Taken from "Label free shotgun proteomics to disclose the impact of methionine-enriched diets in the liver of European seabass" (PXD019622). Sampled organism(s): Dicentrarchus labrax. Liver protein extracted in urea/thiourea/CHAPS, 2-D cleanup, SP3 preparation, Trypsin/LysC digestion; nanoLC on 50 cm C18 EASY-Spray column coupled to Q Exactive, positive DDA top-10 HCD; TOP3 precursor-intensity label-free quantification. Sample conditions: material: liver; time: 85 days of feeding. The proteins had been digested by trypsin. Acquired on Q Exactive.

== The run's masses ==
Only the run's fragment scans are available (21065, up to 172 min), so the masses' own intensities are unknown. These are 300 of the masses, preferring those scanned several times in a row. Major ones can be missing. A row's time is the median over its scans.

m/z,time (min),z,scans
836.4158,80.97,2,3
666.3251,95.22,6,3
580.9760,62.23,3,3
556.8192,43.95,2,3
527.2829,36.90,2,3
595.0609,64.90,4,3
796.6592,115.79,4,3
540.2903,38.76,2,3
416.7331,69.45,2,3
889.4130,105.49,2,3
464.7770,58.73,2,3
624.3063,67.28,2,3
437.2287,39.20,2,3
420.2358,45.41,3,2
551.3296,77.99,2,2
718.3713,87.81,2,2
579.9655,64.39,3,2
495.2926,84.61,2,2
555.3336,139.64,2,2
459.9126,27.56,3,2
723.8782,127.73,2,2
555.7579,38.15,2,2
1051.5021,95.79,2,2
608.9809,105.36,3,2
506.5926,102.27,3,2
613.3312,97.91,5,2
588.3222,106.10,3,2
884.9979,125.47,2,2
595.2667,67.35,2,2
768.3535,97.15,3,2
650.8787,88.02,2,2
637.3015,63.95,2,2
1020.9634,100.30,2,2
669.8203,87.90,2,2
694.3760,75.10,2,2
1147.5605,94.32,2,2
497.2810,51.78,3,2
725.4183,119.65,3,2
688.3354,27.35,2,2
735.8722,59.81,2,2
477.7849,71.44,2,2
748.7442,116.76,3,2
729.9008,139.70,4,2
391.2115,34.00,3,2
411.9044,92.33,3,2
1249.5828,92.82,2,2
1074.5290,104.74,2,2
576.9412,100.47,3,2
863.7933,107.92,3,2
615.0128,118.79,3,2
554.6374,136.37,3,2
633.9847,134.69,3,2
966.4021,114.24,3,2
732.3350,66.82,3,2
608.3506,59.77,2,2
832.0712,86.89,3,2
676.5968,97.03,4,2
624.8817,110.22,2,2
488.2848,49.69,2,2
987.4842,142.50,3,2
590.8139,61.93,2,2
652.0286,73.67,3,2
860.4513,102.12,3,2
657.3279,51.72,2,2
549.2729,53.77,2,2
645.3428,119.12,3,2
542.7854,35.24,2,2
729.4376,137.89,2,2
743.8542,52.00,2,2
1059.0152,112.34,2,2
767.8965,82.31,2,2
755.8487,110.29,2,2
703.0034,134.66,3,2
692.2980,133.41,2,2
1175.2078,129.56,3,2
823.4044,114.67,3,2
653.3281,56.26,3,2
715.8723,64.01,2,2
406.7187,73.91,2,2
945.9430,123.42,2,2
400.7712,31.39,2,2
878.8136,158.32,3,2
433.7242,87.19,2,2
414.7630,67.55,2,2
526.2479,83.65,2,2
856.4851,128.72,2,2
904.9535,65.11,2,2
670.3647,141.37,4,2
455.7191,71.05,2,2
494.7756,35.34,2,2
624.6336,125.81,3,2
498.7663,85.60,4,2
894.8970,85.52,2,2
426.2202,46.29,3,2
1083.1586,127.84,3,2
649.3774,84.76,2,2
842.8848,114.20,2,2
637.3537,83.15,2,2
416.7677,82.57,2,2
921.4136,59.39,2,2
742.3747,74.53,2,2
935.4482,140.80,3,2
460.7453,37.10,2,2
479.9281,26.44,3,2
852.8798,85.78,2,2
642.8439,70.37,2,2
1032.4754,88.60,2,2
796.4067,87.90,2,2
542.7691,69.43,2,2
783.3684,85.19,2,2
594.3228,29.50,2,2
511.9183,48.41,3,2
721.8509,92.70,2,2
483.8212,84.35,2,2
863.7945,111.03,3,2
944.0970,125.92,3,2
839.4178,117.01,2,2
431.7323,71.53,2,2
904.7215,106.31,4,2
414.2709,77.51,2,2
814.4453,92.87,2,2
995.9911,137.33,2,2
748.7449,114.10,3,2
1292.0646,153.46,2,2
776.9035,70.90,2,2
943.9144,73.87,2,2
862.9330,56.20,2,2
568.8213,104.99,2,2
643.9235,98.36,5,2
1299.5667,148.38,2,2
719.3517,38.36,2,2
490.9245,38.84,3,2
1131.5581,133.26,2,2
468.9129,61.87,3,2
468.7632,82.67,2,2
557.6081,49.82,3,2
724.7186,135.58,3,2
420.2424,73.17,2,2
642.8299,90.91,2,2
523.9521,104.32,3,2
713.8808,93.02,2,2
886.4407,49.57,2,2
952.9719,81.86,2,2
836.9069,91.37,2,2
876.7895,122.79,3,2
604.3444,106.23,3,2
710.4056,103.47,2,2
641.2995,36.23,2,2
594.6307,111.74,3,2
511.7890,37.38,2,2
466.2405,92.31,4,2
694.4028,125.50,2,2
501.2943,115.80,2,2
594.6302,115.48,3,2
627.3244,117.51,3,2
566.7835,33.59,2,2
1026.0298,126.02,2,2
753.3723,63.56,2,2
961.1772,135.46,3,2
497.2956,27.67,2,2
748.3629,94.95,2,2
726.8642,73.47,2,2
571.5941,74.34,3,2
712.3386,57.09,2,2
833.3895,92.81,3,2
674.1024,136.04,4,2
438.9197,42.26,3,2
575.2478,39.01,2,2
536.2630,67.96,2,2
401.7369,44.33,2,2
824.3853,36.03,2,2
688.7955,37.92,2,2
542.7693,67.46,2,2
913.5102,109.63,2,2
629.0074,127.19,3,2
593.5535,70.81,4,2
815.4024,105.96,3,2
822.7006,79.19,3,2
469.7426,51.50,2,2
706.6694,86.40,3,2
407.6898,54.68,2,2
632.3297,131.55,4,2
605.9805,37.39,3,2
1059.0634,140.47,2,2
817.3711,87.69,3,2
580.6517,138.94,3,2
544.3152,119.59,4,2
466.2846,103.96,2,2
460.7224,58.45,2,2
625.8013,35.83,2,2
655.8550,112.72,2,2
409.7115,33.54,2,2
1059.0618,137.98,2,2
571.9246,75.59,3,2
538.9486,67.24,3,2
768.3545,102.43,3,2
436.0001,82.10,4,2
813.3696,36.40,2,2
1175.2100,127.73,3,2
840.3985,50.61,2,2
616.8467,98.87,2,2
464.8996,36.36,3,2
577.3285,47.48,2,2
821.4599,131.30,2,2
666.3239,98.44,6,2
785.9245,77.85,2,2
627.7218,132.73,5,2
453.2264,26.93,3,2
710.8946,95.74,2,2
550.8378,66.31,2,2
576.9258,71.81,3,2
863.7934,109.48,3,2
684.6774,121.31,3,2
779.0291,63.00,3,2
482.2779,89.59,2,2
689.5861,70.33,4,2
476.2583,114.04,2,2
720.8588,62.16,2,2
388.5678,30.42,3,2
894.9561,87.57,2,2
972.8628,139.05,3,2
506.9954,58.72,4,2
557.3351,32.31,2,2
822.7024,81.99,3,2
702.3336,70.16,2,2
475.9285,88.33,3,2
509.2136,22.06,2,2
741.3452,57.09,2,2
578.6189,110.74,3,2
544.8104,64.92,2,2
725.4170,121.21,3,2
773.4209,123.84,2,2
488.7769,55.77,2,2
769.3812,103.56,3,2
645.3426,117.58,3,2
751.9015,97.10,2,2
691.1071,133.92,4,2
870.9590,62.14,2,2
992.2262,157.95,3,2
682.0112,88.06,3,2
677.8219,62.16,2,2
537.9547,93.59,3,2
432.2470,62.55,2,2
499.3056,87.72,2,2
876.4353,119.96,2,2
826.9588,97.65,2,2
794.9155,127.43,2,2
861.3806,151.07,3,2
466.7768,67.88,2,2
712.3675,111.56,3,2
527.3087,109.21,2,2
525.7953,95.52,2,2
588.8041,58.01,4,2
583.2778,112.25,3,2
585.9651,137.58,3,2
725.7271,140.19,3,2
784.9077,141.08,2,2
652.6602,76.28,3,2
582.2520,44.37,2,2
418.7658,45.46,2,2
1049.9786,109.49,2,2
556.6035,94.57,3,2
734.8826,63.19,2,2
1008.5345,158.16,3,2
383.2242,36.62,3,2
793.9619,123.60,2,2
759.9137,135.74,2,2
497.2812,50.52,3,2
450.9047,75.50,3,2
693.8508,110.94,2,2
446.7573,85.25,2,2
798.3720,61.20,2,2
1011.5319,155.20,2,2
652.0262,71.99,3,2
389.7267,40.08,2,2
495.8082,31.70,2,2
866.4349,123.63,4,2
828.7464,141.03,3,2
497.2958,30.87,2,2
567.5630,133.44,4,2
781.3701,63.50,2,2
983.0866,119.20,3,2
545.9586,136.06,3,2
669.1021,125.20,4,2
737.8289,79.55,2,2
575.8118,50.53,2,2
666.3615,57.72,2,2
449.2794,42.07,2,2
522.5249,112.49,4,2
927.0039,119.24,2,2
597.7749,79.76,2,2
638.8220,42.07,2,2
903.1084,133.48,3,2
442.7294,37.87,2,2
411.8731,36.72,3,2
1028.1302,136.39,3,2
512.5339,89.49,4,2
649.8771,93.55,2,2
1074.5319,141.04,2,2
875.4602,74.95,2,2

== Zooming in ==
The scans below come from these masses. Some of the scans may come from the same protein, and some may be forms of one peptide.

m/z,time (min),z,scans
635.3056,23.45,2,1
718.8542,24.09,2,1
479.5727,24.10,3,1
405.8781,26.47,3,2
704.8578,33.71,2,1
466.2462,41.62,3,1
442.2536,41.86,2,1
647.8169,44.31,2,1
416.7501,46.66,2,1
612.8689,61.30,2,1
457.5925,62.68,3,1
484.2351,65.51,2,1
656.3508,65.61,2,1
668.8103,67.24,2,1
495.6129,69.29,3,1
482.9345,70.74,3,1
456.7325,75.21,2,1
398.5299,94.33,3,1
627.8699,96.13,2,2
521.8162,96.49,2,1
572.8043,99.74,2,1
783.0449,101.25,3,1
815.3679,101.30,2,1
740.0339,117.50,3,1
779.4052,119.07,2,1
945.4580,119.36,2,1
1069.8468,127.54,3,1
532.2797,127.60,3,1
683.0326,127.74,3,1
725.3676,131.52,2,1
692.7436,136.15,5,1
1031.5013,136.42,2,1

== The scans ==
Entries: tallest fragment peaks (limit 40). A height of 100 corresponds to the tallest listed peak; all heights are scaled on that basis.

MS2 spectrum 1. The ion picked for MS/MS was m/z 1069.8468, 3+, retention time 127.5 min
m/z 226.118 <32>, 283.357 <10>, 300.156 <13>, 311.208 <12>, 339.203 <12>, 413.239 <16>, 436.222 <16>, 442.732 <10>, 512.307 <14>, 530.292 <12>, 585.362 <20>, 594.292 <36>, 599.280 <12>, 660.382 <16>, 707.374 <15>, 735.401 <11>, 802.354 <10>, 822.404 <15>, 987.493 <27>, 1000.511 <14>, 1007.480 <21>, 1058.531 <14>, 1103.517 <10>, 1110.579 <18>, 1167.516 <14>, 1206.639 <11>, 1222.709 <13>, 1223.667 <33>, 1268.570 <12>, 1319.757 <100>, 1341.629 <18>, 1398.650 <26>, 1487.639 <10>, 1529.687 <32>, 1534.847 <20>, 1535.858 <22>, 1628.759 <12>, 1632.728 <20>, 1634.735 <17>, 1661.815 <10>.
Leading candidate: IVAEVLEQNNLPGAIC[+57.0215]SMTC[+57.0215]GGADIGTAM[+15.9949]AK
Est. probability: 90%
Protein: Alpha-aminoadipic semialdehyde dehydrogenase (aldh7a1, A0A8P4GDB5)
Annotation: 436.222 -> y4, 594.292 -> y6, 707.374 -> y7, 822.404 -> y8, 1007.480 -> y11, 1167.516 -> y12, 1268.570 -> y13, 413.239 -> b4, 512.307 -> b5, 1110.579 -> b10, 1223.667 -> b11, 530.292 -> y6-CH4SO, 1103.517 -> y12-CH4SO, 1206.639 -> b11-NH3, 226.118 -> internal PGA, 300.156 -> internal VAE, 339.203 -> internal LPGA

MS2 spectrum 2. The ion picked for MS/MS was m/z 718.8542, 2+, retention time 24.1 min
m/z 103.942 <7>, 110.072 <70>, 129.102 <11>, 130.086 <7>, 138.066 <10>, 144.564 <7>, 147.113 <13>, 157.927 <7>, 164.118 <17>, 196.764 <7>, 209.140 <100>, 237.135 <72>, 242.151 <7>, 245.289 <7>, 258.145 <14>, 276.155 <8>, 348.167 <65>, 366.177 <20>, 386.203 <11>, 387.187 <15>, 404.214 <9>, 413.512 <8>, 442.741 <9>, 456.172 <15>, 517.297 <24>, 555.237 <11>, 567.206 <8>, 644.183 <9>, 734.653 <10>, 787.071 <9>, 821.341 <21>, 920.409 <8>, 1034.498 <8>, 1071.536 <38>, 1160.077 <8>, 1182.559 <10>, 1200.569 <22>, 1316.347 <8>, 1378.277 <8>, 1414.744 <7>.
Leading candidate: HVEPDNEVIQEK
Est. probability: 99%
Protein: Hydroxyacylglutathione hydrolase, mitochondrial (LOC127356171, A0A8C4EV95)
Annotation: 147.113 -> y1, 276.155 -> y2, 404.214 -> y3, 517.297 -> y4, 1071.536 -> y9, 1200.569 -> y10, 237.135 -> b2, 366.177 -> b3, 821.341 -> b7, 920.409 -> b8, 129.102 -> y1-H2O, 130.086 -> y1-NH3, 258.145 -> y2-H2O, 386.203 -> y3-H2O, 387.187 -> y3-NH3, 1182.559 -> y10-H2O, 348.167 -> b3-H2O, 209.140 -> a2, 242.151 -> internal IQ, 456.172 -> internal EPDN, 555.237 -> internal PDNEV, 110.072 -> Imm-H

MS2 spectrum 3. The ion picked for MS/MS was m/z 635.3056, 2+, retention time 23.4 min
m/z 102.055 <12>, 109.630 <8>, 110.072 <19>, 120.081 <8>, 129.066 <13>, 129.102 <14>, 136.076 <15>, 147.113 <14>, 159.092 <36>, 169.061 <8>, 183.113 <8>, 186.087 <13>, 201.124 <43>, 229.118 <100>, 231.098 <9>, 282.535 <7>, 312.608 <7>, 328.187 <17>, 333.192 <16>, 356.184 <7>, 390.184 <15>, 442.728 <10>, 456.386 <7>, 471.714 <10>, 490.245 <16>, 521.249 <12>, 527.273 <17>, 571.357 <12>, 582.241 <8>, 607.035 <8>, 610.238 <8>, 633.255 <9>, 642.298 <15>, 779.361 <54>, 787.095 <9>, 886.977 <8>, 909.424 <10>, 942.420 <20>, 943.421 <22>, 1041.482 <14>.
Leading candidate: VEVYHDGHWK
Est. probability: 99%
Protein: Soluble scavenger receptor cysteine-rich domain-containing protein SSC5D (LOC127367859, A0A8C4EB76)
Annotation: 147.113 -> y1, 333.192 -> y2, 527.273 -> y4, 642.298 -> y5, 779.361 -> y6, 390.184 -> y6++, 942.420 -> y7, 471.714 -> y7++, 1041.482 -> y8, 521.249 -> y8++, 229.118 -> b2, 328.187 -> b3, 129.102 -> y1-H2O, 201.124 -> a2, 102.055 -> Imm-E, 110.072 -> Imm-H, 136.076 -> Imm-Y, 159.092 -> Imm-W, 943.421 -> y7 isotope

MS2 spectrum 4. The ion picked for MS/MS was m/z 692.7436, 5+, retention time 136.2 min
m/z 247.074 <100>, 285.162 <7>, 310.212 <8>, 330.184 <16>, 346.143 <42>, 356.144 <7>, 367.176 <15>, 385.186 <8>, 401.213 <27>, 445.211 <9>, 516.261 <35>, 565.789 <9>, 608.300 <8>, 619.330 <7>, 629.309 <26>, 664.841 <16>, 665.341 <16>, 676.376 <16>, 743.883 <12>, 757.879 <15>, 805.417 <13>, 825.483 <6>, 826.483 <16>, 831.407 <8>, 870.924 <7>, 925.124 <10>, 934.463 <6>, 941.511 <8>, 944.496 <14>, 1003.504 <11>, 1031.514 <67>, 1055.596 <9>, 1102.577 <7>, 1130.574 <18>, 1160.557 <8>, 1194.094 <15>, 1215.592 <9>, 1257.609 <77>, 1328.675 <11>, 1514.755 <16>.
Leading candidate: DMVVMIPTWPLHRDPDLWPEPEEFKPER
Est. probability: 90%
Protein: Cytochrome P450 3A (A0EPJ8)
Annotation: 401.213 -> y3, 676.376 -> y5, 805.417 -> y6, 934.463 -> y7, 1031.514 -> y8, 516.261 -> y8++, 1160.557 -> y9, 1257.609 -> y10, 629.309 -> y10++, 1194.094 -> y19++, 247.074 -> b2, 346.143 -> b3, 445.211 -> b4, 330.184 -> internal MVV, 356.144 -> internal EPE, 367.176 -> internal PTW-H2O, 385.186 -> internal PTW, 619.330 -> internal PLHRD

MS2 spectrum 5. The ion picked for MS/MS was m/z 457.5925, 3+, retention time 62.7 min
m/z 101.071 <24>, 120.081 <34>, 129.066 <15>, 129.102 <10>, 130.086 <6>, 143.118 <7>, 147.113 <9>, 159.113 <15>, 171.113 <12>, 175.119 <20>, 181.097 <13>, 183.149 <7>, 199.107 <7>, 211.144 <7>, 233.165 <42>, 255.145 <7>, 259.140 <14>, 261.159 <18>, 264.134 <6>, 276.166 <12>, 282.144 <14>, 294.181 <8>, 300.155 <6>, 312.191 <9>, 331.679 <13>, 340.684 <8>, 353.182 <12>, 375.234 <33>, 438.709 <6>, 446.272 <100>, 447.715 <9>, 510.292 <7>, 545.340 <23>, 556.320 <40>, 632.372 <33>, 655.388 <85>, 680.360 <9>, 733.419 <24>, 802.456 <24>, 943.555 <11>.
Leading candidate: GAPTTPLTSVAVTR
Est. probability: 99%
Protein: Alpha-aminoadipic semialdehyde dehydrogenase (aldh7a1, A0A8P4GDB5)
Annotation: 175.119 -> y1, 276.166 -> y2, 375.234 -> y3, 446.272 -> y4, 545.340 -> y5, 632.372 -> y6, 733.419 -> y7, 943.555 -> y9, 129.066 -> b2, 259.140 -> y2-NH3, 101.071 -> a2, 143.118 -> internal VA-CO, 171.113 -> internal VA, 181.097 -> internal PT-H2O, 183.149 -> internal PL-CO, 199.107 -> internal PT, 211.144 -> internal PL, 282.144 -> internal PTT-H2O, 294.181 -> internal TPL-H2O, 300.155 -> internal PTT, 312.191 -> internal TPL, 510.292 -> internal PTTPL

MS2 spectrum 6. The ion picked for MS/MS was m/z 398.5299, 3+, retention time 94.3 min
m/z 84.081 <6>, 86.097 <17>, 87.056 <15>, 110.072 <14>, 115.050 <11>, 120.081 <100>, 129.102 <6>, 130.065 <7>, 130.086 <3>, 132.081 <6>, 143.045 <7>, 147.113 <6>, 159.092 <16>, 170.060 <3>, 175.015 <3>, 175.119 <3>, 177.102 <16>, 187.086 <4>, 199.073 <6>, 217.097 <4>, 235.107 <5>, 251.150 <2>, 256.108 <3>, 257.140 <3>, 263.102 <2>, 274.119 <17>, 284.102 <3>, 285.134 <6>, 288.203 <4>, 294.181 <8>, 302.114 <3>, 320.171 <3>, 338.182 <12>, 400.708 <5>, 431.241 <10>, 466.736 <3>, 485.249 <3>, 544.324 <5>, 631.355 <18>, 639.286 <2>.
Leading candidate: GGFDWSLHFK
Est. probability: 99%
Protein: Polypeptide N-acetylgalactosaminyltransferase (galnt16, A0A8C4F3W1)
Annotation: 147.113 -> y1, 294.181 -> y2, 431.241 -> y3, 544.324 -> y4, 631.355 -> y5, 466.736 -> y7++, 115.050 -> b2, 129.102 -> y1-H2O, 130.086 -> y1-NH3, 400.708 -> y6-NH3++, 87.056 -> a2, 235.107 -> internal FD-CO, 251.150 -> internal LH, 256.108 -> internal WS-H2O, 257.140 -> internal HF-CO, 263.102 -> internal FD, 274.119 -> internal WS, 285.134 -> internal HF, 302.114 -> internal DW, 320.171 -> internal SLH-H2O, 338.182 -> internal SLH, 485.249 -> internal SLHF, 84.081 -> Imm-K-NH3, 86.097 -> Imm-L/I, 110.072 -> Imm-H, 120.081 -> Imm-F, 159.092 -> Imm-W

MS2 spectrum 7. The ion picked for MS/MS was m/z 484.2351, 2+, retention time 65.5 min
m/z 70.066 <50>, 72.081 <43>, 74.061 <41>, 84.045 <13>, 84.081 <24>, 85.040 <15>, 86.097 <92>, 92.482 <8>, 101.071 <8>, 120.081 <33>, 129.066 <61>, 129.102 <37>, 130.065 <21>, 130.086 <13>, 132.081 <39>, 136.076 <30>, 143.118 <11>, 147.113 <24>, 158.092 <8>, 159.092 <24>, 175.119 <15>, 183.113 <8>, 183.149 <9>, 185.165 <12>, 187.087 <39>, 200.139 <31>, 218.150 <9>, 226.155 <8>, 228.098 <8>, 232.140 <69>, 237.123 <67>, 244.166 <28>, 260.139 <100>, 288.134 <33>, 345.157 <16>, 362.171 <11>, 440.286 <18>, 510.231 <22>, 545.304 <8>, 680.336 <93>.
Leading candidate: TWGIYDGR
Est. probability: 99%
Protein: Cytochrome P450 3A (A0EPJ8)
Annotation: 175.119 -> y1, 232.140 -> y2, 510.231 -> y4, 680.336 -> y6, 288.134 -> b2, 345.157 -> b3, 158.092 -> y1-NH3, 74.061 -> a1, 260.139 -> a2, 86.097 -> Imm-L/I, 136.076 -> Imm-Y, 159.092 -> Imm-W

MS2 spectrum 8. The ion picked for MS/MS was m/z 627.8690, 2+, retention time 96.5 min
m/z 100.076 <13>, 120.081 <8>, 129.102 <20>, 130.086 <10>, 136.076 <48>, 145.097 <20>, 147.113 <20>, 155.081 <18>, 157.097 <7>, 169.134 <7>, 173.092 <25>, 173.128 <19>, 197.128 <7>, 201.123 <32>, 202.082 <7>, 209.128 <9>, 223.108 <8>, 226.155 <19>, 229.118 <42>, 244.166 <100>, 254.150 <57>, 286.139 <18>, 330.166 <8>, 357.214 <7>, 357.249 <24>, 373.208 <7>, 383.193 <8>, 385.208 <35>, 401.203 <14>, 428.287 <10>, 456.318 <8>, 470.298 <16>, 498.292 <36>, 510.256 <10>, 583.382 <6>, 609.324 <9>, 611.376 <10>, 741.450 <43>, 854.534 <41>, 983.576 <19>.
Leading candidate: ATVELN[+0.9840]GIVIPK
Est. probability: 95%
Protein: Cytochrome P450 3A (A0EPJ8)
Annotation: 147.113 -> y1, 244.166 -> y2, 357.249 -> y3, 456.318 -> y4, 741.450 -> y7, 854.534 -> y8, 983.576 -> y9, 173.092 -> b2, 401.203 -> b4, 129.102 -> y1-H2O, 130.086 -> y1-NH3, 226.155 -> y2-H2O, 155.081 -> b2-H2O, 254.150 -> b3-H2O, 383.193 -> b4-H2O, 145.097 -> a2, 373.208 -> a4, 173.128 -> internal TV-CO, 201.123 -> internal TV, 229.118 -> internal VE, 286.139 -> internal LN[+0.9840]G, 330.166 -> internal TVE, 385.208 -> internal N[+0.9840]GIV

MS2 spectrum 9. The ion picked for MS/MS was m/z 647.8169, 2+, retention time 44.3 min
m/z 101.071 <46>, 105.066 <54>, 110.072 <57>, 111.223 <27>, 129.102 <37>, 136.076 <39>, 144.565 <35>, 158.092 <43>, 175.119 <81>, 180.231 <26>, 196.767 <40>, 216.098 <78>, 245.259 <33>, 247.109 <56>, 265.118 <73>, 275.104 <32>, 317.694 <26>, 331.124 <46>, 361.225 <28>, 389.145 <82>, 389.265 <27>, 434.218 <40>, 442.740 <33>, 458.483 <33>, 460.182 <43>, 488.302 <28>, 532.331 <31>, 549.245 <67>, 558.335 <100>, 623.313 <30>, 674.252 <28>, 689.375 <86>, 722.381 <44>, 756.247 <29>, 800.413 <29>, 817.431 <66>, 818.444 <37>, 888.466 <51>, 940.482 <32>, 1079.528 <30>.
Leading candidate: EYNAQMAAVAAR
Est. probability: 90%
Protein: Leucine-rich repeat-containing protein 59 (lrrc59, A0A8P4G9U0)
Annotation: 175.119 -> y1, 558.335 -> y6, 689.375 -> y7, 817.431 -> y8, 888.466 -> y9, 158.092 -> y1-NH3, 800.413 -> y8-NH3, 275.104 -> b2-H2O, 389.145 -> b3-H2O, 460.182 -> b4-H2O, 265.118 -> a2, 101.071 -> Imm-Q, 136.076 -> Imm-Y

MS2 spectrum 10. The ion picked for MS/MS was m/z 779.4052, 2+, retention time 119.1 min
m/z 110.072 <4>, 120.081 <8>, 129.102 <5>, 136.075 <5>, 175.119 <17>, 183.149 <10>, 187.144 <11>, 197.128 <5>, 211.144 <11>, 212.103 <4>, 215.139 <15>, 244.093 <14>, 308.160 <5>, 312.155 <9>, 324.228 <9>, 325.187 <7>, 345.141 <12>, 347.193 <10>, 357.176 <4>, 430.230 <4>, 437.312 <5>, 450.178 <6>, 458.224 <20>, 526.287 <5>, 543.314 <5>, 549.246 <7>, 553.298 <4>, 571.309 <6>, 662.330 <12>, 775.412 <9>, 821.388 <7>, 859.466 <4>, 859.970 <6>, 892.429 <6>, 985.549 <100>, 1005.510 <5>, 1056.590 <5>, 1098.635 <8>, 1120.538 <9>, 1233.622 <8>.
Leading candidate: NPILDLAAFDQQGR
Est. probability: 99%
Protein: Nucleoporin 210 (nup210, A0A8P4KN20)
Annotation: 175.119 -> y1, 821.388 -> y7, 892.429 -> y8, 1005.510 -> y9, 1120.538 -> y10, 1233.622 -> y11, 212.103 -> b2, 325.187 -> b3, 553.298 -> b5, 308.160 -> b3-NH3, 120.081 -> Imm-F

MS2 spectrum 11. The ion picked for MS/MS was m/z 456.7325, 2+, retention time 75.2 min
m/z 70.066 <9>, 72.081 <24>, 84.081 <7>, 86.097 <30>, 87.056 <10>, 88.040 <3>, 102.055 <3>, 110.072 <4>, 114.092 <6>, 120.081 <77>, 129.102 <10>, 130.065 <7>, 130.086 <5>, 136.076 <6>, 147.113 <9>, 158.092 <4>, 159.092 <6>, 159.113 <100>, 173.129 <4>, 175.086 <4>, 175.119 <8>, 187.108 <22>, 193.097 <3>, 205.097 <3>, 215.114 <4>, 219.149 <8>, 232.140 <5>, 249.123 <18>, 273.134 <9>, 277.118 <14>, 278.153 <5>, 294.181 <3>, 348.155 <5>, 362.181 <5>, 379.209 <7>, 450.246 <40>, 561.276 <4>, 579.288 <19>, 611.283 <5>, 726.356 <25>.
Leading candidate: SVFEAFGR
Est. probability: 99%
Protein: Poly(U) binding splicing factor 60 (A0A8C4ETI3)
Annotation: 175.119 -> y1, 232.140 -> y2, 379.209 -> y3, 450.246 -> y4, 579.288 -> y5, 726.356 -> y6, 187.108 -> b2, 158.092 -> y1-NH3, 215.114 -> y2-NH3, 362.181 -> y3-NH3, 561.276 -> y5-H2O, 159.113 -> a2, 205.097 -> internal FG, 249.123 -> internal FE-CO, 277.118 -> internal FE, 348.155 -> internal FEA, 72.081 -> Imm-V, 102.055 -> Imm-E, 120.081 -> Imm-F

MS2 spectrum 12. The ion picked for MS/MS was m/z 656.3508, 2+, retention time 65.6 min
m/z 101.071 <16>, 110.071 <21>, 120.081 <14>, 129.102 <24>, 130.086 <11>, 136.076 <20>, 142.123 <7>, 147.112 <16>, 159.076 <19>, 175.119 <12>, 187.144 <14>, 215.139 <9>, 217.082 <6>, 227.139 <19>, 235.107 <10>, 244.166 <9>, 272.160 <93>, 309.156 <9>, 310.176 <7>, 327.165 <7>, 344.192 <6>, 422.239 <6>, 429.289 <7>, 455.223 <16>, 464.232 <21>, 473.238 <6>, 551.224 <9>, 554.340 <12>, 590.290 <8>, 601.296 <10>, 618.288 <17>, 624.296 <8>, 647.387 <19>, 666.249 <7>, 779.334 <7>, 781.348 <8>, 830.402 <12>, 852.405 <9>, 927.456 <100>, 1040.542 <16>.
Leading candidate: TGILPTQQYYK
Est. probability: 99%
Protein: a variant or close relative of Eukaryotic translation initiation factor 4 gamma, 1a (A0A8P4KB37)
Annotation: 147.112 -> y1, 310.176 -> y2, 473.238 -> y3, 601.296 -> y4, 830.402 -> y6, 927.456 -> y7, 464.232 -> y7++, 1040.542 -> y8, 159.076 -> b2, 272.160 -> b3, 129.102 -> y1-H2O, 130.086 -> y1-NH3, 455.223 -> y7-H2O++, 244.166 -> a3, 309.156 -> internal PTQ-H2O, 327.165 -> internal PTQ, 618.288 -> internal PTQQY, 781.348 -> internal PTQQYY, 101.071 -> Imm-Q, 136.076 -> Imm-Y

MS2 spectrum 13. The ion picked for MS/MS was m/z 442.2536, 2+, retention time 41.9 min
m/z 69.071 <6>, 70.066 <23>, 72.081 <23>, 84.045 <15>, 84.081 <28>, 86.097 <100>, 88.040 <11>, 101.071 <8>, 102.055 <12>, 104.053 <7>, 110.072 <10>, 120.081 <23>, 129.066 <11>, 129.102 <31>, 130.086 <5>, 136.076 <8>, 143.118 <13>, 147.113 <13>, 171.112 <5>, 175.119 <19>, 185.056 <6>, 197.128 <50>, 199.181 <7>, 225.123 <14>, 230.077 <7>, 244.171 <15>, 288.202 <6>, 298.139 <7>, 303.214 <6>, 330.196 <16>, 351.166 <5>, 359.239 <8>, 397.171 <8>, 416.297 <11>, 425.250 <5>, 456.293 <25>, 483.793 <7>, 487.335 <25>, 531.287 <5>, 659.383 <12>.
Leading candidate: [-17.0265]-QIGDALRK
Est. probability: 99%
Protein: Alpha-aminoadipic semialdehyde dehydrogenase (aldh7a1, A0A8P4GDB5)
Annotation: 147.113 -> y1, 303.214 -> y2, 416.297 -> y3, 487.335 -> y4, 244.171 -> y4++, 659.383 -> y6, 330.196 -> y6++, 225.123 -> b2, 397.171 -> b4, 129.102 -> y1-H2O, 130.086 -> y1-NH3, 84.045 -> a1, 197.128 -> a2, 143.118 -> internal IG-CO, 171.112 -> internal IG, 84.081 -> Imm-K-NH3, 86.097 -> Imm-L/I, 88.040 -> Imm-D, 101.071 -> Imm-Q

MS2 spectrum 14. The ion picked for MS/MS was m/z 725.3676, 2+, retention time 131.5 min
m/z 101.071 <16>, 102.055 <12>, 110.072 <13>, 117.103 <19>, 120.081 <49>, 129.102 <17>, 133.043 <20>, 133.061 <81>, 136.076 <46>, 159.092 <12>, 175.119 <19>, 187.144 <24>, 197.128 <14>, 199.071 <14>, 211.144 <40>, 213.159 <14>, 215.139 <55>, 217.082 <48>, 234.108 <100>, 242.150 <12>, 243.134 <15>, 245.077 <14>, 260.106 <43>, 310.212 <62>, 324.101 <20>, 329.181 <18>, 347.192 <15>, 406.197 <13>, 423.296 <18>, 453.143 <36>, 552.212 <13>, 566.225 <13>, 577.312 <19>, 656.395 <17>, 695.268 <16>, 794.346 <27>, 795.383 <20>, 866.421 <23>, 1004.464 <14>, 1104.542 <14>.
Leading candidate: VC[+57.0215]YELEPLVITN
Est. probability: 99%
Protein: Soluble scavenger receptor cysteine-rich domain-containing protein SSC5D (LOC127367859, A0A8C4EB76)
Annotation: 133.061 -> y1, 234.108 -> y2, 347.192 -> y3, 656.395 -> y6, 260.106 -> b2, 552.212 -> b4, 794.346 -> b6, 217.082 -> y2-NH3, 329.181 -> y3-H2O, 187.144 -> internal IT-CO, 197.128 -> internal IT-H2O, 211.144 -> internal PL, 213.159 -> internal LV, 215.139 -> internal IT, 243.134 -> internal EL, 310.212 -> internal PLV, 324.101 -> internal C[+57.0215]Y, 406.197 -> internal YEL, 423.296 -> internal PLVI, 453.143 -> internal C[+57.0215]YE, 566.225 -> internal C[+57.0215]YEL, 102.055 -> Imm-E, 133.043 -> Imm-C(cam), 136.076 -> Imm-Y

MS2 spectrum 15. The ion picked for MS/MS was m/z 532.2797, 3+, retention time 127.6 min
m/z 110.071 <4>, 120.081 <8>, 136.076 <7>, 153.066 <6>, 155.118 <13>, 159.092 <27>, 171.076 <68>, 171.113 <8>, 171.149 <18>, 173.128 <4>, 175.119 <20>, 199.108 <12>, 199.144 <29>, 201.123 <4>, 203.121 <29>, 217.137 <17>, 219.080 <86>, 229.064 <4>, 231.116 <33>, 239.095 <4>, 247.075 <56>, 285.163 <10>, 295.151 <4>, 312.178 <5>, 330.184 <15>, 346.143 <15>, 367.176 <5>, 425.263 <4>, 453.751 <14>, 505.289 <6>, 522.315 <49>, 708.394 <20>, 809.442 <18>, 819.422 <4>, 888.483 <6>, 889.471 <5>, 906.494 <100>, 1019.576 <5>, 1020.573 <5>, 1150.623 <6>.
Leading candidate: DMVVMIPTWPLHR
Est. probability: 99%
Protein: Cytochrome P450 3A (A0EPJ8)
Annotation: 175.119 -> y1, 312.178 -> y2, 425.263 -> y3, 522.315 -> y4, 708.394 -> y5, 809.442 -> y6, 906.494 -> y7, 453.751 -> y7++, 1019.576 -> y8, 1150.623 -> y9, 247.075 -> b2, 346.143 -> b3, 295.151 -> y2-NH3, 505.289 -> y4-NH3, 888.483 -> y7-H2O, 889.471 -> y7-NH3, 229.064 -> b2-H2O, 219.080 -> a2, 171.113 -> internal PT-CO, 171.149 -> internal VV-CO, 199.108 -> internal PT, 199.144 -> internal VV, 203.121 -> internal MV-CO, 231.116 -> internal MV, 330.184 -> internal MVV, 110.071 -> Imm-H, 159.092 -> Imm-W, 1020.573 -> y8 isotope

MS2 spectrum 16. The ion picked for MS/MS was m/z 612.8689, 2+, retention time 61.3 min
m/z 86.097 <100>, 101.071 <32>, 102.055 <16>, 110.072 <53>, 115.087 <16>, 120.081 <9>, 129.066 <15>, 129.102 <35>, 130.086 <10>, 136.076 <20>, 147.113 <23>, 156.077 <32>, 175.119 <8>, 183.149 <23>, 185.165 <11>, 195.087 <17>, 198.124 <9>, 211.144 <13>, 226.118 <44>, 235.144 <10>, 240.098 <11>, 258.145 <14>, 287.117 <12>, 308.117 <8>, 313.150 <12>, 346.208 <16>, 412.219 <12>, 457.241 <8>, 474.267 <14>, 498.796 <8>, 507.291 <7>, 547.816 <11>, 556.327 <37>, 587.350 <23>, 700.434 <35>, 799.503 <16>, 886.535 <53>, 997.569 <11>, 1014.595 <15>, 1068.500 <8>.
Leading candidate: LPQSVLLQAQK
Est. probability: 99%
Protein: Phosphoserine aminotransferase (psat1, A0A8C4NIY0)
Annotation: 147.113 -> y1, 346.208 -> y3, 474.267 -> y4, 587.350 -> y5, 700.434 -> y6, 799.503 -> y7, 886.535 -> y8, 1014.595 -> y9, 556.327 -> y10++, 211.144 -> b2, 129.102 -> y1-H2O, 130.086 -> y1-NH3, 258.145 -> y2-NH3, 457.241 -> y4-NH3, 997.569 -> y9-NH3, 498.796 -> y9-H2O++, 547.816 -> y10-NH3++, 507.291 -> b5-H2O, 183.149 -> a2, 198.124 -> internal PQ-CO, 226.118 -> internal PQ, 313.150 -> internal PQS, 412.219 -> internal PQSV, 86.097 -> Imm-L/I, 101.071 -> Imm-Q

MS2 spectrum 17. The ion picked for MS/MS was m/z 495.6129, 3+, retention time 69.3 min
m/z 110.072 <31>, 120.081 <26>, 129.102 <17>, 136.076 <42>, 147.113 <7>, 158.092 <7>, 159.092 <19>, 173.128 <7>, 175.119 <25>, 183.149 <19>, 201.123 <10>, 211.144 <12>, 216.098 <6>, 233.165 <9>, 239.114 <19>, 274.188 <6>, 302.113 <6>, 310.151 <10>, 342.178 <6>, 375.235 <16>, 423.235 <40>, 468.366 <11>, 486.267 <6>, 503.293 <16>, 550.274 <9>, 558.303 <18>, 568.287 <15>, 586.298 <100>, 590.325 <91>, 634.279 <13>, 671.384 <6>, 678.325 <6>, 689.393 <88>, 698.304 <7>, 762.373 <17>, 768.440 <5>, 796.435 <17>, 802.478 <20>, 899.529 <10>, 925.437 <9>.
Leading candidate: HTALYPLVSQSLR
Est. probability: 99%
Protein: peptidylprolyl isomerase (aip, A0A8C4IUP7)
Annotation: 175.119 -> y1, 375.235 -> y3, 503.293 -> y4, 590.325 -> y5, 689.393 -> y6, 802.478 -> y7, 899.529 -> y8, 239.114 -> b2, 310.151 -> b3, 423.235 -> b4, 586.298 -> b5, 342.178 -> b6++, 796.435 -> b7, 158.092 -> y1-NH3, 486.267 -> y4-NH3, 671.384 -> y6-H2O, 568.287 -> b5-H2O, 558.303 -> a5, 768.440 -> a7, 173.128 -> internal SL-CO, 183.149 -> internal PL-CO, 201.123 -> internal SL, 211.144 -> internal PL, 216.098 -> internal SQ, 110.072 -> Imm-H, 136.076 -> Imm-Y

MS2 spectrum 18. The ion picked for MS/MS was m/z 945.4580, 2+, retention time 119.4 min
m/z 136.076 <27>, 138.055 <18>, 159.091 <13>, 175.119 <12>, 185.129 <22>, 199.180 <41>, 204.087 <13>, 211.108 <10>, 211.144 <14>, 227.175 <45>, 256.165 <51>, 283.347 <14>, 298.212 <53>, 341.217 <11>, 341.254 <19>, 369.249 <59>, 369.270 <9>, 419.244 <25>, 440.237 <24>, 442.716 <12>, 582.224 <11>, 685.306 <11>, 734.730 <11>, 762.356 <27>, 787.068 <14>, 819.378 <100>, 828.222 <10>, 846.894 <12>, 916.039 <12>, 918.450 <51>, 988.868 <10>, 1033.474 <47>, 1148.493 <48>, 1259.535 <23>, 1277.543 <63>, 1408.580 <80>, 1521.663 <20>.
Leading candidate: LLAALMEDDVGGGNDLMR
Est. probability: 99%
Protein: Talin 2a (tln2a, A0A8C4IQ23)
Annotation: 175.119 -> y1, 419.244 -> y3, 762.356 -> y7, 819.378 -> y8, 918.450 -> y9, 1033.474 -> y10, 1148.493 -> y11, 1277.543 -> y12, 1408.580 -> y13, 1521.663 -> y14, 227.175 -> b2, 298.212 -> b3, 369.249 -> b4, 1259.535 -> y12-H2O, 199.180 -> a2, 341.254 -> a4, 185.129 -> internal LA, 256.165 -> internal LAA

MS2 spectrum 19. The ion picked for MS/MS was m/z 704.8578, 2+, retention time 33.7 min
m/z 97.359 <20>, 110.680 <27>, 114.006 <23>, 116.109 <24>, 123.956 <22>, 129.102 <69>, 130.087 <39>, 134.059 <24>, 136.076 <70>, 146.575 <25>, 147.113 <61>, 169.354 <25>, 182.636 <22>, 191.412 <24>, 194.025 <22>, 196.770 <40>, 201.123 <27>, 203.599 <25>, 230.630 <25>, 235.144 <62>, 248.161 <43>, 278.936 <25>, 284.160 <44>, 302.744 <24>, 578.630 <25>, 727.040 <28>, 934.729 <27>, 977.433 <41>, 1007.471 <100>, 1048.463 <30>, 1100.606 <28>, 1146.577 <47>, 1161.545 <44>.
Leading candidate: VYGGDDRVDAITK
Est. probability: 90%
Protein: Hydroxyacylglutathione hydrolase, mitochondrial (LOC127356171, A0A8C4EV95)
Annotation: 147.113 -> y1, 248.161 -> y2, 1146.577 -> y11, 977.433 -> b9, 1048.463 -> b10, 1161.545 -> b11, 129.102 -> y1-H2O, 130.087 -> y1-NH3, 235.144 -> a2, 136.076 -> Imm-Y

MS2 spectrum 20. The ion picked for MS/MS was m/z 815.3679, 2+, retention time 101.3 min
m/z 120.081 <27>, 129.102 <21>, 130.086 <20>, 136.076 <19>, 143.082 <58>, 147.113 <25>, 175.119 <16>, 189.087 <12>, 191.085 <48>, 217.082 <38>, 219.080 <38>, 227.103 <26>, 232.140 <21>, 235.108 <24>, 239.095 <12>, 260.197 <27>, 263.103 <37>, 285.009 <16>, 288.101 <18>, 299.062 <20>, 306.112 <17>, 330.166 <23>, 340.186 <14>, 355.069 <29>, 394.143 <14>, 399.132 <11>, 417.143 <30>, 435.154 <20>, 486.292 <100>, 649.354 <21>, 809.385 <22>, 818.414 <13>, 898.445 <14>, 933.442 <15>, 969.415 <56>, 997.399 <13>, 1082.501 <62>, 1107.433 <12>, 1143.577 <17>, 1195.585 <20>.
Leading candidate: SMSEILC[+57.0215]C[+57.0215]YPELK
Est. probability: 99%
Protein: Prostaglandin E synthase 2 (ptgesl, A0A8P4KF70)
Annotation: 147.113 -> y1, 260.197 -> y2, 486.292 -> y4, 649.354 -> y5, 809.385 -> y6, 969.415 -> y7, 1082.501 -> y8, 1195.585 -> y9, 219.080 -> b2, 306.112 -> b3, 435.154 -> b4, 129.102 -> y1-H2O, 130.086 -> y1-NH3, 288.101 -> b3-H2O, 417.143 -> b4-H2O, 191.085 -> a2, 189.087 -> internal SE-CO, 217.082 -> internal SE, 227.103 -> internal PE, 330.166 -> internal SEI, 340.186 -> internal PEL, 136.076 -> Imm-Y

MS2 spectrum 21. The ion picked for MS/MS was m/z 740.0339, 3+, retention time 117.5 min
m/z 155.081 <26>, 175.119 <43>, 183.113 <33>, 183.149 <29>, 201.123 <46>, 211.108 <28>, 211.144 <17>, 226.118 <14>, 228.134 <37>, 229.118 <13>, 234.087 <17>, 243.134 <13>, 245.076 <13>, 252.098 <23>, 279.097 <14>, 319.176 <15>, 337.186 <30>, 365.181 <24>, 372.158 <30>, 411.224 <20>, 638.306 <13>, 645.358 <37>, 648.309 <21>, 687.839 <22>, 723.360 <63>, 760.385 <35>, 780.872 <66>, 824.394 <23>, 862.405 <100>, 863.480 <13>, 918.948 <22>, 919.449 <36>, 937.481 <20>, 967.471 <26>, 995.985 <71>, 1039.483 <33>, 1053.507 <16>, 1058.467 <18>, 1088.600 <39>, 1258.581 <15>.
Leading candidate: LNGPLYDAVSIAEDDQWRR
Est. probability: 99%
Protein: Cytochrome P450 3A (A0EPJ8)
Annotation: 175.119 -> y1, 645.358 -> y4, 760.385 -> y5, 638.306 -> y10++, 687.839 -> y11++, 723.360 -> y12++, 780.872 -> y13++, 862.405 -> y14++, 918.948 -> y15++, 967.471 -> y16++, 995.985 -> y17++, 228.134 -> b2, 1058.467 -> y8-NH3, 1258.581 -> y10-NH3, 211.108 -> b2-NH3, 365.181 -> b4-NH3, 155.081 -> internal GP, 183.113 -> internal SI-H2O, 183.149 -> internal PL-CO, 201.123 -> internal SI, 211.144 -> internal PL, 245.076 -> internal ED, 279.097 -> internal YD, 919.449 -> y15++ isotope

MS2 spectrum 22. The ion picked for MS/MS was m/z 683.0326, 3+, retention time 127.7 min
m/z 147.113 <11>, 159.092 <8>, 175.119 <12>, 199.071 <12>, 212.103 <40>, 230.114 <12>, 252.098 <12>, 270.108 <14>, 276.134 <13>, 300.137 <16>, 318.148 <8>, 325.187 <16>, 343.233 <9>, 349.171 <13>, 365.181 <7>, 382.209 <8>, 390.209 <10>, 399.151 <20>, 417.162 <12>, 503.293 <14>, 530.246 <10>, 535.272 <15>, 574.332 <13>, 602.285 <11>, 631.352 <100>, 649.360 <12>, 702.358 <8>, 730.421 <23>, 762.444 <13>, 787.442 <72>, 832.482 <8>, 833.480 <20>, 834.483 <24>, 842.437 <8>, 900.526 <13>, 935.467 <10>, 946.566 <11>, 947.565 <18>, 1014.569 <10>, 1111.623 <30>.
Leading candidate: unidentified

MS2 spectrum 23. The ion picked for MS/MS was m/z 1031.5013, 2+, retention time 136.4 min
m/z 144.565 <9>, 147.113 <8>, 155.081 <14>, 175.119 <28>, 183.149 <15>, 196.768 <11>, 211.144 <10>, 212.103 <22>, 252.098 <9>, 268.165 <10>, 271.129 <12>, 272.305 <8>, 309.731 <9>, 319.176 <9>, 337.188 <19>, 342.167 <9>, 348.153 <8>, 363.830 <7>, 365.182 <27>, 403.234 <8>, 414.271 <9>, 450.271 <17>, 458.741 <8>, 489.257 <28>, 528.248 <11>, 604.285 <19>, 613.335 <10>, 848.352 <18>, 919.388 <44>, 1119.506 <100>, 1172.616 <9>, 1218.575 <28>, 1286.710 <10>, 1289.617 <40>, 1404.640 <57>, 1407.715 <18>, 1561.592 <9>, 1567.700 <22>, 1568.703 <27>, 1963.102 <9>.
Relative to scan 21, this peptide measures about 156.09 Da lighter. Shared peaks include scan 21's y1. Moved by the same mass: scan 21's y4 to 489.257 (y3 here), y5 to 604.285 (y4 here).
Leading candidate: LNGPLYDAVSIAEDDQWR
Est. probability: 99%
Protein: Cytochrome P450 3A (A0EPJ8)
Annotation: 175.119 -> y1, 489.257 -> y3, 604.285 -> y4, 848.352 -> y6, 919.388 -> y7, 1119.506 -> y9, 1218.575 -> y10, 1289.617 -> y11, 1404.640 -> y12, 1567.700 -> y13, 365.182 -> b4-NH3, 155.081 -> internal GP, 183.149 -> internal PL-CO, 211.144 -> internal PL, 268.165 -> internal GPL, 1568.703 -> y13 isotope

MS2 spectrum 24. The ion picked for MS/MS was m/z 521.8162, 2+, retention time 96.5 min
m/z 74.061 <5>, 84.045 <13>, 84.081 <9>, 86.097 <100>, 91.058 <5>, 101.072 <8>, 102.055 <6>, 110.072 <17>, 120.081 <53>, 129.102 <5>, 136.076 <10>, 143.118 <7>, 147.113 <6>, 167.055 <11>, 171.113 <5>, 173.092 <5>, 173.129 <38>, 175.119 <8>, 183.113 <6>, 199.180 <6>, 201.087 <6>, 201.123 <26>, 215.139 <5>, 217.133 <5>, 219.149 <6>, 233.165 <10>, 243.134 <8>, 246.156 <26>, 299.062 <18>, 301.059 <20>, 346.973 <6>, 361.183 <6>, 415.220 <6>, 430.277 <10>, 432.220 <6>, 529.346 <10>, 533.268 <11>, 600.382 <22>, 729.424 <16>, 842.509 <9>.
Leading candidate: SLLEAVALAR
Est. probability: 99%
Protein: CCR4-NOT transcription complex subunit 1 (A0A8C4HJV9)
Annotation: 175.119 -> y1, 246.156 -> y2, 430.277 -> y4, 529.346 -> y5, 600.382 -> y6, 729.424 -> y7, 842.509 -> y8, 201.123 -> b2, 183.113 -> b2-H2O, 173.129 -> a2, 143.118 -> internal AV-CO, 171.113 -> internal AV, 173.092 -> internal EA-CO, 201.087 -> internal EA, 215.139 -> internal LE-CO, 243.134 -> internal LE, 84.045 -> Imm-E-H2O, 86.097 -> Imm-L/I, 102.055 -> Imm-E

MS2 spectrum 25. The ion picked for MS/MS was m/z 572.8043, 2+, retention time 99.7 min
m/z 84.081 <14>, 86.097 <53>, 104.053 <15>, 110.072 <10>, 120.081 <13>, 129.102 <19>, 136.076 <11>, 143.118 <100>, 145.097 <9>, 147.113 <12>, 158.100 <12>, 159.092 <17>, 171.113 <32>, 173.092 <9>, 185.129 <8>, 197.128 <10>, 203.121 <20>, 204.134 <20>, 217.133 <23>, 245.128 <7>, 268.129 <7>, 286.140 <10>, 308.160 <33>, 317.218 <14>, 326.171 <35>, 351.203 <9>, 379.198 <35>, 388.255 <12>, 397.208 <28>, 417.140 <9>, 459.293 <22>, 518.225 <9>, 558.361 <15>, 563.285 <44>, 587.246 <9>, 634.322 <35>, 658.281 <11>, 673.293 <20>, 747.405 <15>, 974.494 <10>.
Leading candidate: AVDDWVAAIGK
Est. probability: 99%
Protein: Prostaglandin E synthase 2 (ptgesl, A0A8P4KF70)
Annotation: 147.113 -> y1, 204.134 -> y2, 317.218 -> y3, 388.255 -> y4, 459.293 -> y5, 558.361 -> y6, 974.494 -> y9, 171.113 -> b2, 286.140 -> b3, 587.246 -> b5, 129.102 -> y1-H2O, 268.129 -> b3-H2O, 143.118 -> a2, 185.129 -> internal AI, 417.140 -> internal DDW, 84.081 -> Imm-K-NH3, 86.097 -> Imm-L/I, 159.092 -> Imm-W

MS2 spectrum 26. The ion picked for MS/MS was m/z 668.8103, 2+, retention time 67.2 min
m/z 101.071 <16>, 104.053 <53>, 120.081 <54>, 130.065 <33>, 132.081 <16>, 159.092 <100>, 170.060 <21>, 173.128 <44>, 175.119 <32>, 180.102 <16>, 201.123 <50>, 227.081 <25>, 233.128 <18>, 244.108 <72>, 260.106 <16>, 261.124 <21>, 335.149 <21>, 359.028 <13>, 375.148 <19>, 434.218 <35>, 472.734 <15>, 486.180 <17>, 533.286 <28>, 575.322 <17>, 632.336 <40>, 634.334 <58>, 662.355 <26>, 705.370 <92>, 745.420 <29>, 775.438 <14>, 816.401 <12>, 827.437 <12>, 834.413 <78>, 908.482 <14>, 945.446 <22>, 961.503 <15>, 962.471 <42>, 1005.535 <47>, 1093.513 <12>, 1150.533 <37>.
Leading candidate: WGMQEATVVC[+57.0215]R
Est. probability: 99%
Protein: Soluble scavenger receptor cysteine-rich domain-containing protein SSC5D (LOC127367859, A0A8C4EB76)
Annotation: 175.119 -> y1, 335.149 -> y2, 434.218 -> y3, 533.286 -> y4, 634.334 -> y5, 705.370 -> y6, 834.413 -> y7, 962.471 -> y8, 1093.513 -> y9, 1150.533 -> y10, 244.108 -> b2, 375.148 -> b3, 816.401 -> y7-H2O, 945.446 -> y8-NH3, 472.734 -> y8-H2O++, 486.180 -> b4-NH3, 173.128 -> internal TV-CO, 201.123 -> internal TV, 260.106 -> internal MQ, 101.071 -> Imm-Q, 104.053 -> Imm-M, 159.092 -> Imm-W

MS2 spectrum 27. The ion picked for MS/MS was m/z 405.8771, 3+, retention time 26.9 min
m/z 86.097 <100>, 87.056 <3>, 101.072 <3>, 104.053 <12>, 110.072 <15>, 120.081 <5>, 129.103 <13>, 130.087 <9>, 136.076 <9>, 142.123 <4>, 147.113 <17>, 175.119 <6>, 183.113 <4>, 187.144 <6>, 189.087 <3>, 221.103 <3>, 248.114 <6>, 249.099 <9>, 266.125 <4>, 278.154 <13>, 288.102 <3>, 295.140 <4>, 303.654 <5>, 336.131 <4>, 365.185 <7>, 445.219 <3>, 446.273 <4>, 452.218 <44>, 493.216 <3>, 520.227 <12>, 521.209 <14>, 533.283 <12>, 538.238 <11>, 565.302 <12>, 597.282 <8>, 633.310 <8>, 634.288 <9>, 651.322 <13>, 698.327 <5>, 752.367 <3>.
Leading candidate: QHSANLISSMK
Est. probability: 99%
Protein: Cytochrome P450 3A (A0EPJ8)
Annotation: 147.113 -> y1, 278.154 -> y2, 365.185 -> y3, 452.218 -> y4, 565.302 -> y5, 266.125 -> b2, 538.238 -> b5, 651.322 -> b6, 129.103 -> y1-H2O, 130.087 -> y1-NH3, 248.114 -> b2-H2O, 249.099 -> b2-NH3, 336.131 -> b3-NH3, 520.227 -> b5-H2O, 521.209 -> b5-NH3, 633.310 -> b6-H2O, 101.072 -> a1, 86.097 -> Imm-L/I, 87.056 -> Imm-N, 104.053 -> Imm-M, 110.072 -> Imm-H

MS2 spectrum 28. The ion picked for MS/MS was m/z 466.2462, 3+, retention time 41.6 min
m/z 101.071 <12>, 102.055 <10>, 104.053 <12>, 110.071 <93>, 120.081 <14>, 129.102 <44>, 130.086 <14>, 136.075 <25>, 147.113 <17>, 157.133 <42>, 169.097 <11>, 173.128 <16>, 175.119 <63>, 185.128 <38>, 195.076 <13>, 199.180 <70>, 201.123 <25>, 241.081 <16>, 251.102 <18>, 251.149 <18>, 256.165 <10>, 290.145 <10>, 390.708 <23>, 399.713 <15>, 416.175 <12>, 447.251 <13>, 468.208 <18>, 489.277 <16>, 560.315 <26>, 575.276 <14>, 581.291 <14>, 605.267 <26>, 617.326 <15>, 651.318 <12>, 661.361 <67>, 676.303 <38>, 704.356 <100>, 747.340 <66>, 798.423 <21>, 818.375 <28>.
Leading candidate: QEDIIHTANLSR
Est. probability: 90%
Protein: Talin 2a (tln2a, A0A8C4IQ23)
Annotation: 175.119 -> y1, 489.277 -> y4, 560.315 -> y5, 661.361 -> y6, 798.423 -> y7, 399.713 -> y7++, 390.708 -> y7-H2O++, 447.251 -> y8-H2O++, 241.081 -> b2-NH3, 468.208 -> b4-H2O, 581.291 -> b5-H2O, 101.071 -> a1, 102.055 -> Imm-E, 110.071 -> Imm-H

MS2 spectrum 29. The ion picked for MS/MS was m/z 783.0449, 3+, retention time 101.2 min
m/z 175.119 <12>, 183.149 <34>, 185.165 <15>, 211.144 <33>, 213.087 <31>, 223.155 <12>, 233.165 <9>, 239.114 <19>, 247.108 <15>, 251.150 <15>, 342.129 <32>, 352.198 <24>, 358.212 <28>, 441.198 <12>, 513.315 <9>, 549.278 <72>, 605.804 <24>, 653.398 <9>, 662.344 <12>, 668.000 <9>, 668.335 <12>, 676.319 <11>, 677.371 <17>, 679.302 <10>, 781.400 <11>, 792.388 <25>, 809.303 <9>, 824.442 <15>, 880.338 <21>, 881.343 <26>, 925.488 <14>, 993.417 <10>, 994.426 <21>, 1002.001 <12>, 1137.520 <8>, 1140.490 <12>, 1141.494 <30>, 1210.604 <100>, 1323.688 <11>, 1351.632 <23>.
Leading candidate: not identified

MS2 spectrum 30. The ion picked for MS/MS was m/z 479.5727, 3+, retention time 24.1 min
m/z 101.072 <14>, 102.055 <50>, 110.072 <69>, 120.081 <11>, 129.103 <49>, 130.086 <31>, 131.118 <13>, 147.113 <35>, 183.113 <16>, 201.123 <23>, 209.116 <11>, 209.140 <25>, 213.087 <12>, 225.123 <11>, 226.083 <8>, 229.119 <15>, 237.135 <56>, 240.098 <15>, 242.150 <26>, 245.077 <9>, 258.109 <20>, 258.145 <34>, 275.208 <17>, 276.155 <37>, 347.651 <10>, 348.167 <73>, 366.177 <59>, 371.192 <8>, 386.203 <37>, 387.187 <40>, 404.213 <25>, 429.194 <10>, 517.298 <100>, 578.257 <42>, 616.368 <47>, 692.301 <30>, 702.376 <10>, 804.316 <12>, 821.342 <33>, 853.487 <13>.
Same neutral mass as scan 2, at another charge and at about the same time. Recurring here: that scan's b2, b3, b7, y1, y2, y3 and y4.
Leading candidate: HVEPDNEVIQEK
Est. probability: 99%
Protein: Hydroxyacylglutathione hydrolase, mitochondrial (LOC127356171, A0A8C4EV95)
Annotation: 147.113 -> y1, 276.155 -> y2, 404.213 -> y3, 517.298 -> y4, 616.368 -> y5, 237.135 -> b2, 366.177 -> b3, 578.257 -> b5, 692.301 -> b6, 821.342 -> b7, 129.103 -> y1-H2O, 130.086 -> y1-NH3, 258.145 -> y2-H2O, 386.203 -> y3-H2O, 387.187 -> y3-NH3, 348.167 -> b3-H2O, 804.316 -> b7-NH3, 209.140 -> a2, 201.123 -> internal VE-CO, 213.087 -> internal PD, 229.119 -> internal VE, 240.098 -> internal QE-H2O, 242.150 -> internal IQ, 258.109 -> internal QE, 371.192 -> internal IQE, 101.072 -> Imm-Q, 102.055 -> Imm-E, 110.072 -> Imm-H

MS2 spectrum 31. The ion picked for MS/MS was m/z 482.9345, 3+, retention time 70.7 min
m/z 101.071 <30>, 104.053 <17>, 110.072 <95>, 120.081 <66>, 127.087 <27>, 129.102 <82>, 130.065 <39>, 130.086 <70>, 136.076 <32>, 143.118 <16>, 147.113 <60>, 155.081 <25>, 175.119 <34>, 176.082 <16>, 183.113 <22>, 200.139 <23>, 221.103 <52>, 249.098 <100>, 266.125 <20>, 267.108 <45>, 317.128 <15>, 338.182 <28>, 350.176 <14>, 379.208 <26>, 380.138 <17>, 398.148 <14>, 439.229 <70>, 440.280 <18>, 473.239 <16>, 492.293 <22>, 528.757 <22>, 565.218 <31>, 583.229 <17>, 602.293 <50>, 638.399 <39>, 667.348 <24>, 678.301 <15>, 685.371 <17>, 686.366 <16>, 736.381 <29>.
Leading candidate: EHMGQLLHQLIK
Est. probability: 90%
Protein: a variant or close relative of Eukaryotic translation initiation factor 4 gamma, 1a (A0A8P4KB37)
Annotation: 147.113 -> y1, 638.399 -> y5, 267.108 -> b2, 398.148 -> b3, 583.229 -> b5, 129.102 -> y1-H2O, 130.086 -> y1-NH3, 249.098 -> b2-H2O, 380.138 -> b3-H2O, 565.218 -> b5-H2O, 678.301 -> b6-H2O, 528.757 -> b9-H2O++, 317.128 -> internal MGQ, 379.208 -> internal LHQ, 492.293 -> internal QLLH, 101.071 -> Imm-Q, 104.053 -> Imm-M, 110.072 -> Imm-H

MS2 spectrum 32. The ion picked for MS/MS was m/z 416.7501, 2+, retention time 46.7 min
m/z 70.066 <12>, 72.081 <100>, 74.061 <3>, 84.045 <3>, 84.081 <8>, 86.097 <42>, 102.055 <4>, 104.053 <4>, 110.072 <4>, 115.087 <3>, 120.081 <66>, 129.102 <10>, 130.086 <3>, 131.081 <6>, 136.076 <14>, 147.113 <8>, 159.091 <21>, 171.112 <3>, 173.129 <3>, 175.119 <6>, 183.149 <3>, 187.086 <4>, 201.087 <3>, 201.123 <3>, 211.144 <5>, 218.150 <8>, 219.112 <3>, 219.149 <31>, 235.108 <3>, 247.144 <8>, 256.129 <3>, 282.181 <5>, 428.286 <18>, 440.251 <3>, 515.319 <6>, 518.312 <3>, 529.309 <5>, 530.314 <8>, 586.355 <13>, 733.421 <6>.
Leading candidate: VFASPLAK
Est. probability: 99%
Protein: Acetyltransferase component of pyruvate dehydrogenase complex (dlat, A0A8P4KE63)
Annotation: 147.113 -> y1, 218.150 -> y2, 428.286 -> y4, 515.319 -> y5, 586.355 -> y6, 733.421 -> y7, 247.144 -> b2, 129.102 -> y1-H2O, 130.086 -> y1-NH3, 201.123 -> y2-NH3, 219.149 -> a2, 183.149 -> internal PL-CO, 211.144 -> internal PL, 219.112 -> internal FA, 256.129 -> internal ASP, 282.181 -> internal PLA, 70.066 -> Imm-P, 72.081 -> Imm-V, 84.081 -> Imm-K-NH3, 86.097 -> Imm-L/I, 120.081 -> Imm-F

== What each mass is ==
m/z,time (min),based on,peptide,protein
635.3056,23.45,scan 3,VEVYHDGHWK,Soluble scavenger receptor cysteine-rich domain-containing protein SSC5D (A0A8C4EB76)
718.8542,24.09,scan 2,HVEPDNEVIQEK,"Hydroxyacylglutathione hydrolase, mitochondrial (A0A8C4EV95)"
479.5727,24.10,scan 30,HVEPDNEVIQEK,"Hydroxyacylglutathione hydrolase, mitochondrial (A0A8C4EV95)"
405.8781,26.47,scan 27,QHSANLISSMK,Cytochrome P450 3A (A0EPJ8)
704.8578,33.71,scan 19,VYGGDDRVDAITK,"Hydroxyacylglutathione hydrolase, mitochondrial (A0A8C4EV95)"
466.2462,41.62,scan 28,QEDIIHTANLSR,tln2a
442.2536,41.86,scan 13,[-17.0265]-QIGDALRK,aldh7a1
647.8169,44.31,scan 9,EYNAQMAAVAAR,lrrc59
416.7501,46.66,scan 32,VFASPLAK,dlat
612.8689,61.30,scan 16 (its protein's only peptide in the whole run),LPQSVLLQAQK,psat1 (rests on one peptide)
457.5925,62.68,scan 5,GAPTTPLTSVAVTR,aldh7a1
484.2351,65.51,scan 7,TWGIYDGR,Cytochrome P450 3A (A0EPJ8)
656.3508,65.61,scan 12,TGILPTQQYYK,"a variant or close relative of Eukaryotic translation initiation factor 4 gamma, 1a (A0A8P4KB37)"
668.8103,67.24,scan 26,WGMQEATVVC[+57.0215]R,Soluble scavenger receptor cysteine-rich domain-containing protein SSC5D (A0A8C4EB76)
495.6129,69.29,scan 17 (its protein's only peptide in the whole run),HTALYPLVSQSLR,aip (rests on one peptide)
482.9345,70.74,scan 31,EHMGQLLHQLIK,"a variant or close relative of Eukaryotic translation initiation factor 4 gamma, 1a (A0A8P4KB37)"
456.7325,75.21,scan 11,SVFEAFGR,Poly(U) binding splicing factor 60 (A0A8C4ETI3)
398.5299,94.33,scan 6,GGFDWSLHFK,galnt16
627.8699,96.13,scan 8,ATVELN[+0.9840]GIVIPK,Cytochrome P450 3A (A0EPJ8)
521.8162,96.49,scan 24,SLLEAVALAR,CCR4-NOT transcription complex subunit 1 (A0A8C4HJV9)
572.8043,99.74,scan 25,AVDDWVAAIGK,ptgesl
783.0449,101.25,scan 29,not assigned,-
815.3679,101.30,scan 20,SMSEILC[+57.0215]C[+57.0215]YPELK,ptgesl
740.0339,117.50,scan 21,LNGPLYDAVSIAEDDQWRR,Cytochrome P450 3A (A0EPJ8)
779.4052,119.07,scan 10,NPILDLAAFDQQGR,nup210
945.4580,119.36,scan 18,LLAALMEDDVGGGNDLMR,tln2a
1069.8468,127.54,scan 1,IVAEVLEQNNLPGAIC[+57.0215]SMTC[+57.0215]GGADIGTAM[+15.9949]AK,aldh7a1
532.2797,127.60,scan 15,DMVVMIPTWPLHR,Cytochrome P450 3A (A0EPJ8)
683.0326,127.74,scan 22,not assigned,-
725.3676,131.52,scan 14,VC[+57.0215]YELEPLVITN,Soluble scavenger receptor cysteine-rich domain-containing protein SSC5D (A0A8C4EB76)
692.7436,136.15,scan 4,DMVVMIPTWPLHRDPDLWPEPEEFKPER,Cytochrome P450 3A (A0EPJ8)
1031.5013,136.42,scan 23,LNGPLYDAVSIAEDDQWR,Cytochrome P450 3A (A0EPJ8)

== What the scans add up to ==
- Scans 1, 5 and 13: 3 peptides of Alpha-aminoadipic semialdehyde dehydrogenase (aldh7a1, A0A8P4GDB5). These scans cover residues 119-126 and 222-266 of its 542 residues.
- Scans 2, 19 and 30: 2 peptides of Hydroxyacylglutathione hydrolase, mitochondrial (LOC127356171, A0A8C4EV95). These scans cover residues 130-142 and 240-251 of its 315 residues.
- Scans 3, 14 and 26: 3 peptides of Soluble scavenger receptor cysteine-rich domain-containing protein SSC5D (LOC127367859, A0A8C4EB76). These scans cover residues 150-159, 266-276 and 1259-1270 of its 1270 residues.
- Scans 4, 7, 8, 15, 21, 23 and 27: 7 peptides of Cytochrome P450 3A (A0EPJ8). These scans cover residues 71-78, 110-128, 151-161 and 382-421 of its 504 residues.
- Scans 12 and 31: 2 peptides of Eukaryotic translation initiation factor 4 gamma, 1a (A0A8P4KB37) or of its close relatives.
- Scans 18 and 28: 2 peptides of Talin 2a (tln2a, A0A8C4IQ23). These scans cover residues 616-633 and 2219-2230 of its 2562 residues.
- Scans 20 and 25: 2 peptides of Prostaglandin E synthase 2 (ptgesl, A0A8P4KF70). These scans cover residues 183-195 and 312-322 of its 379 residues.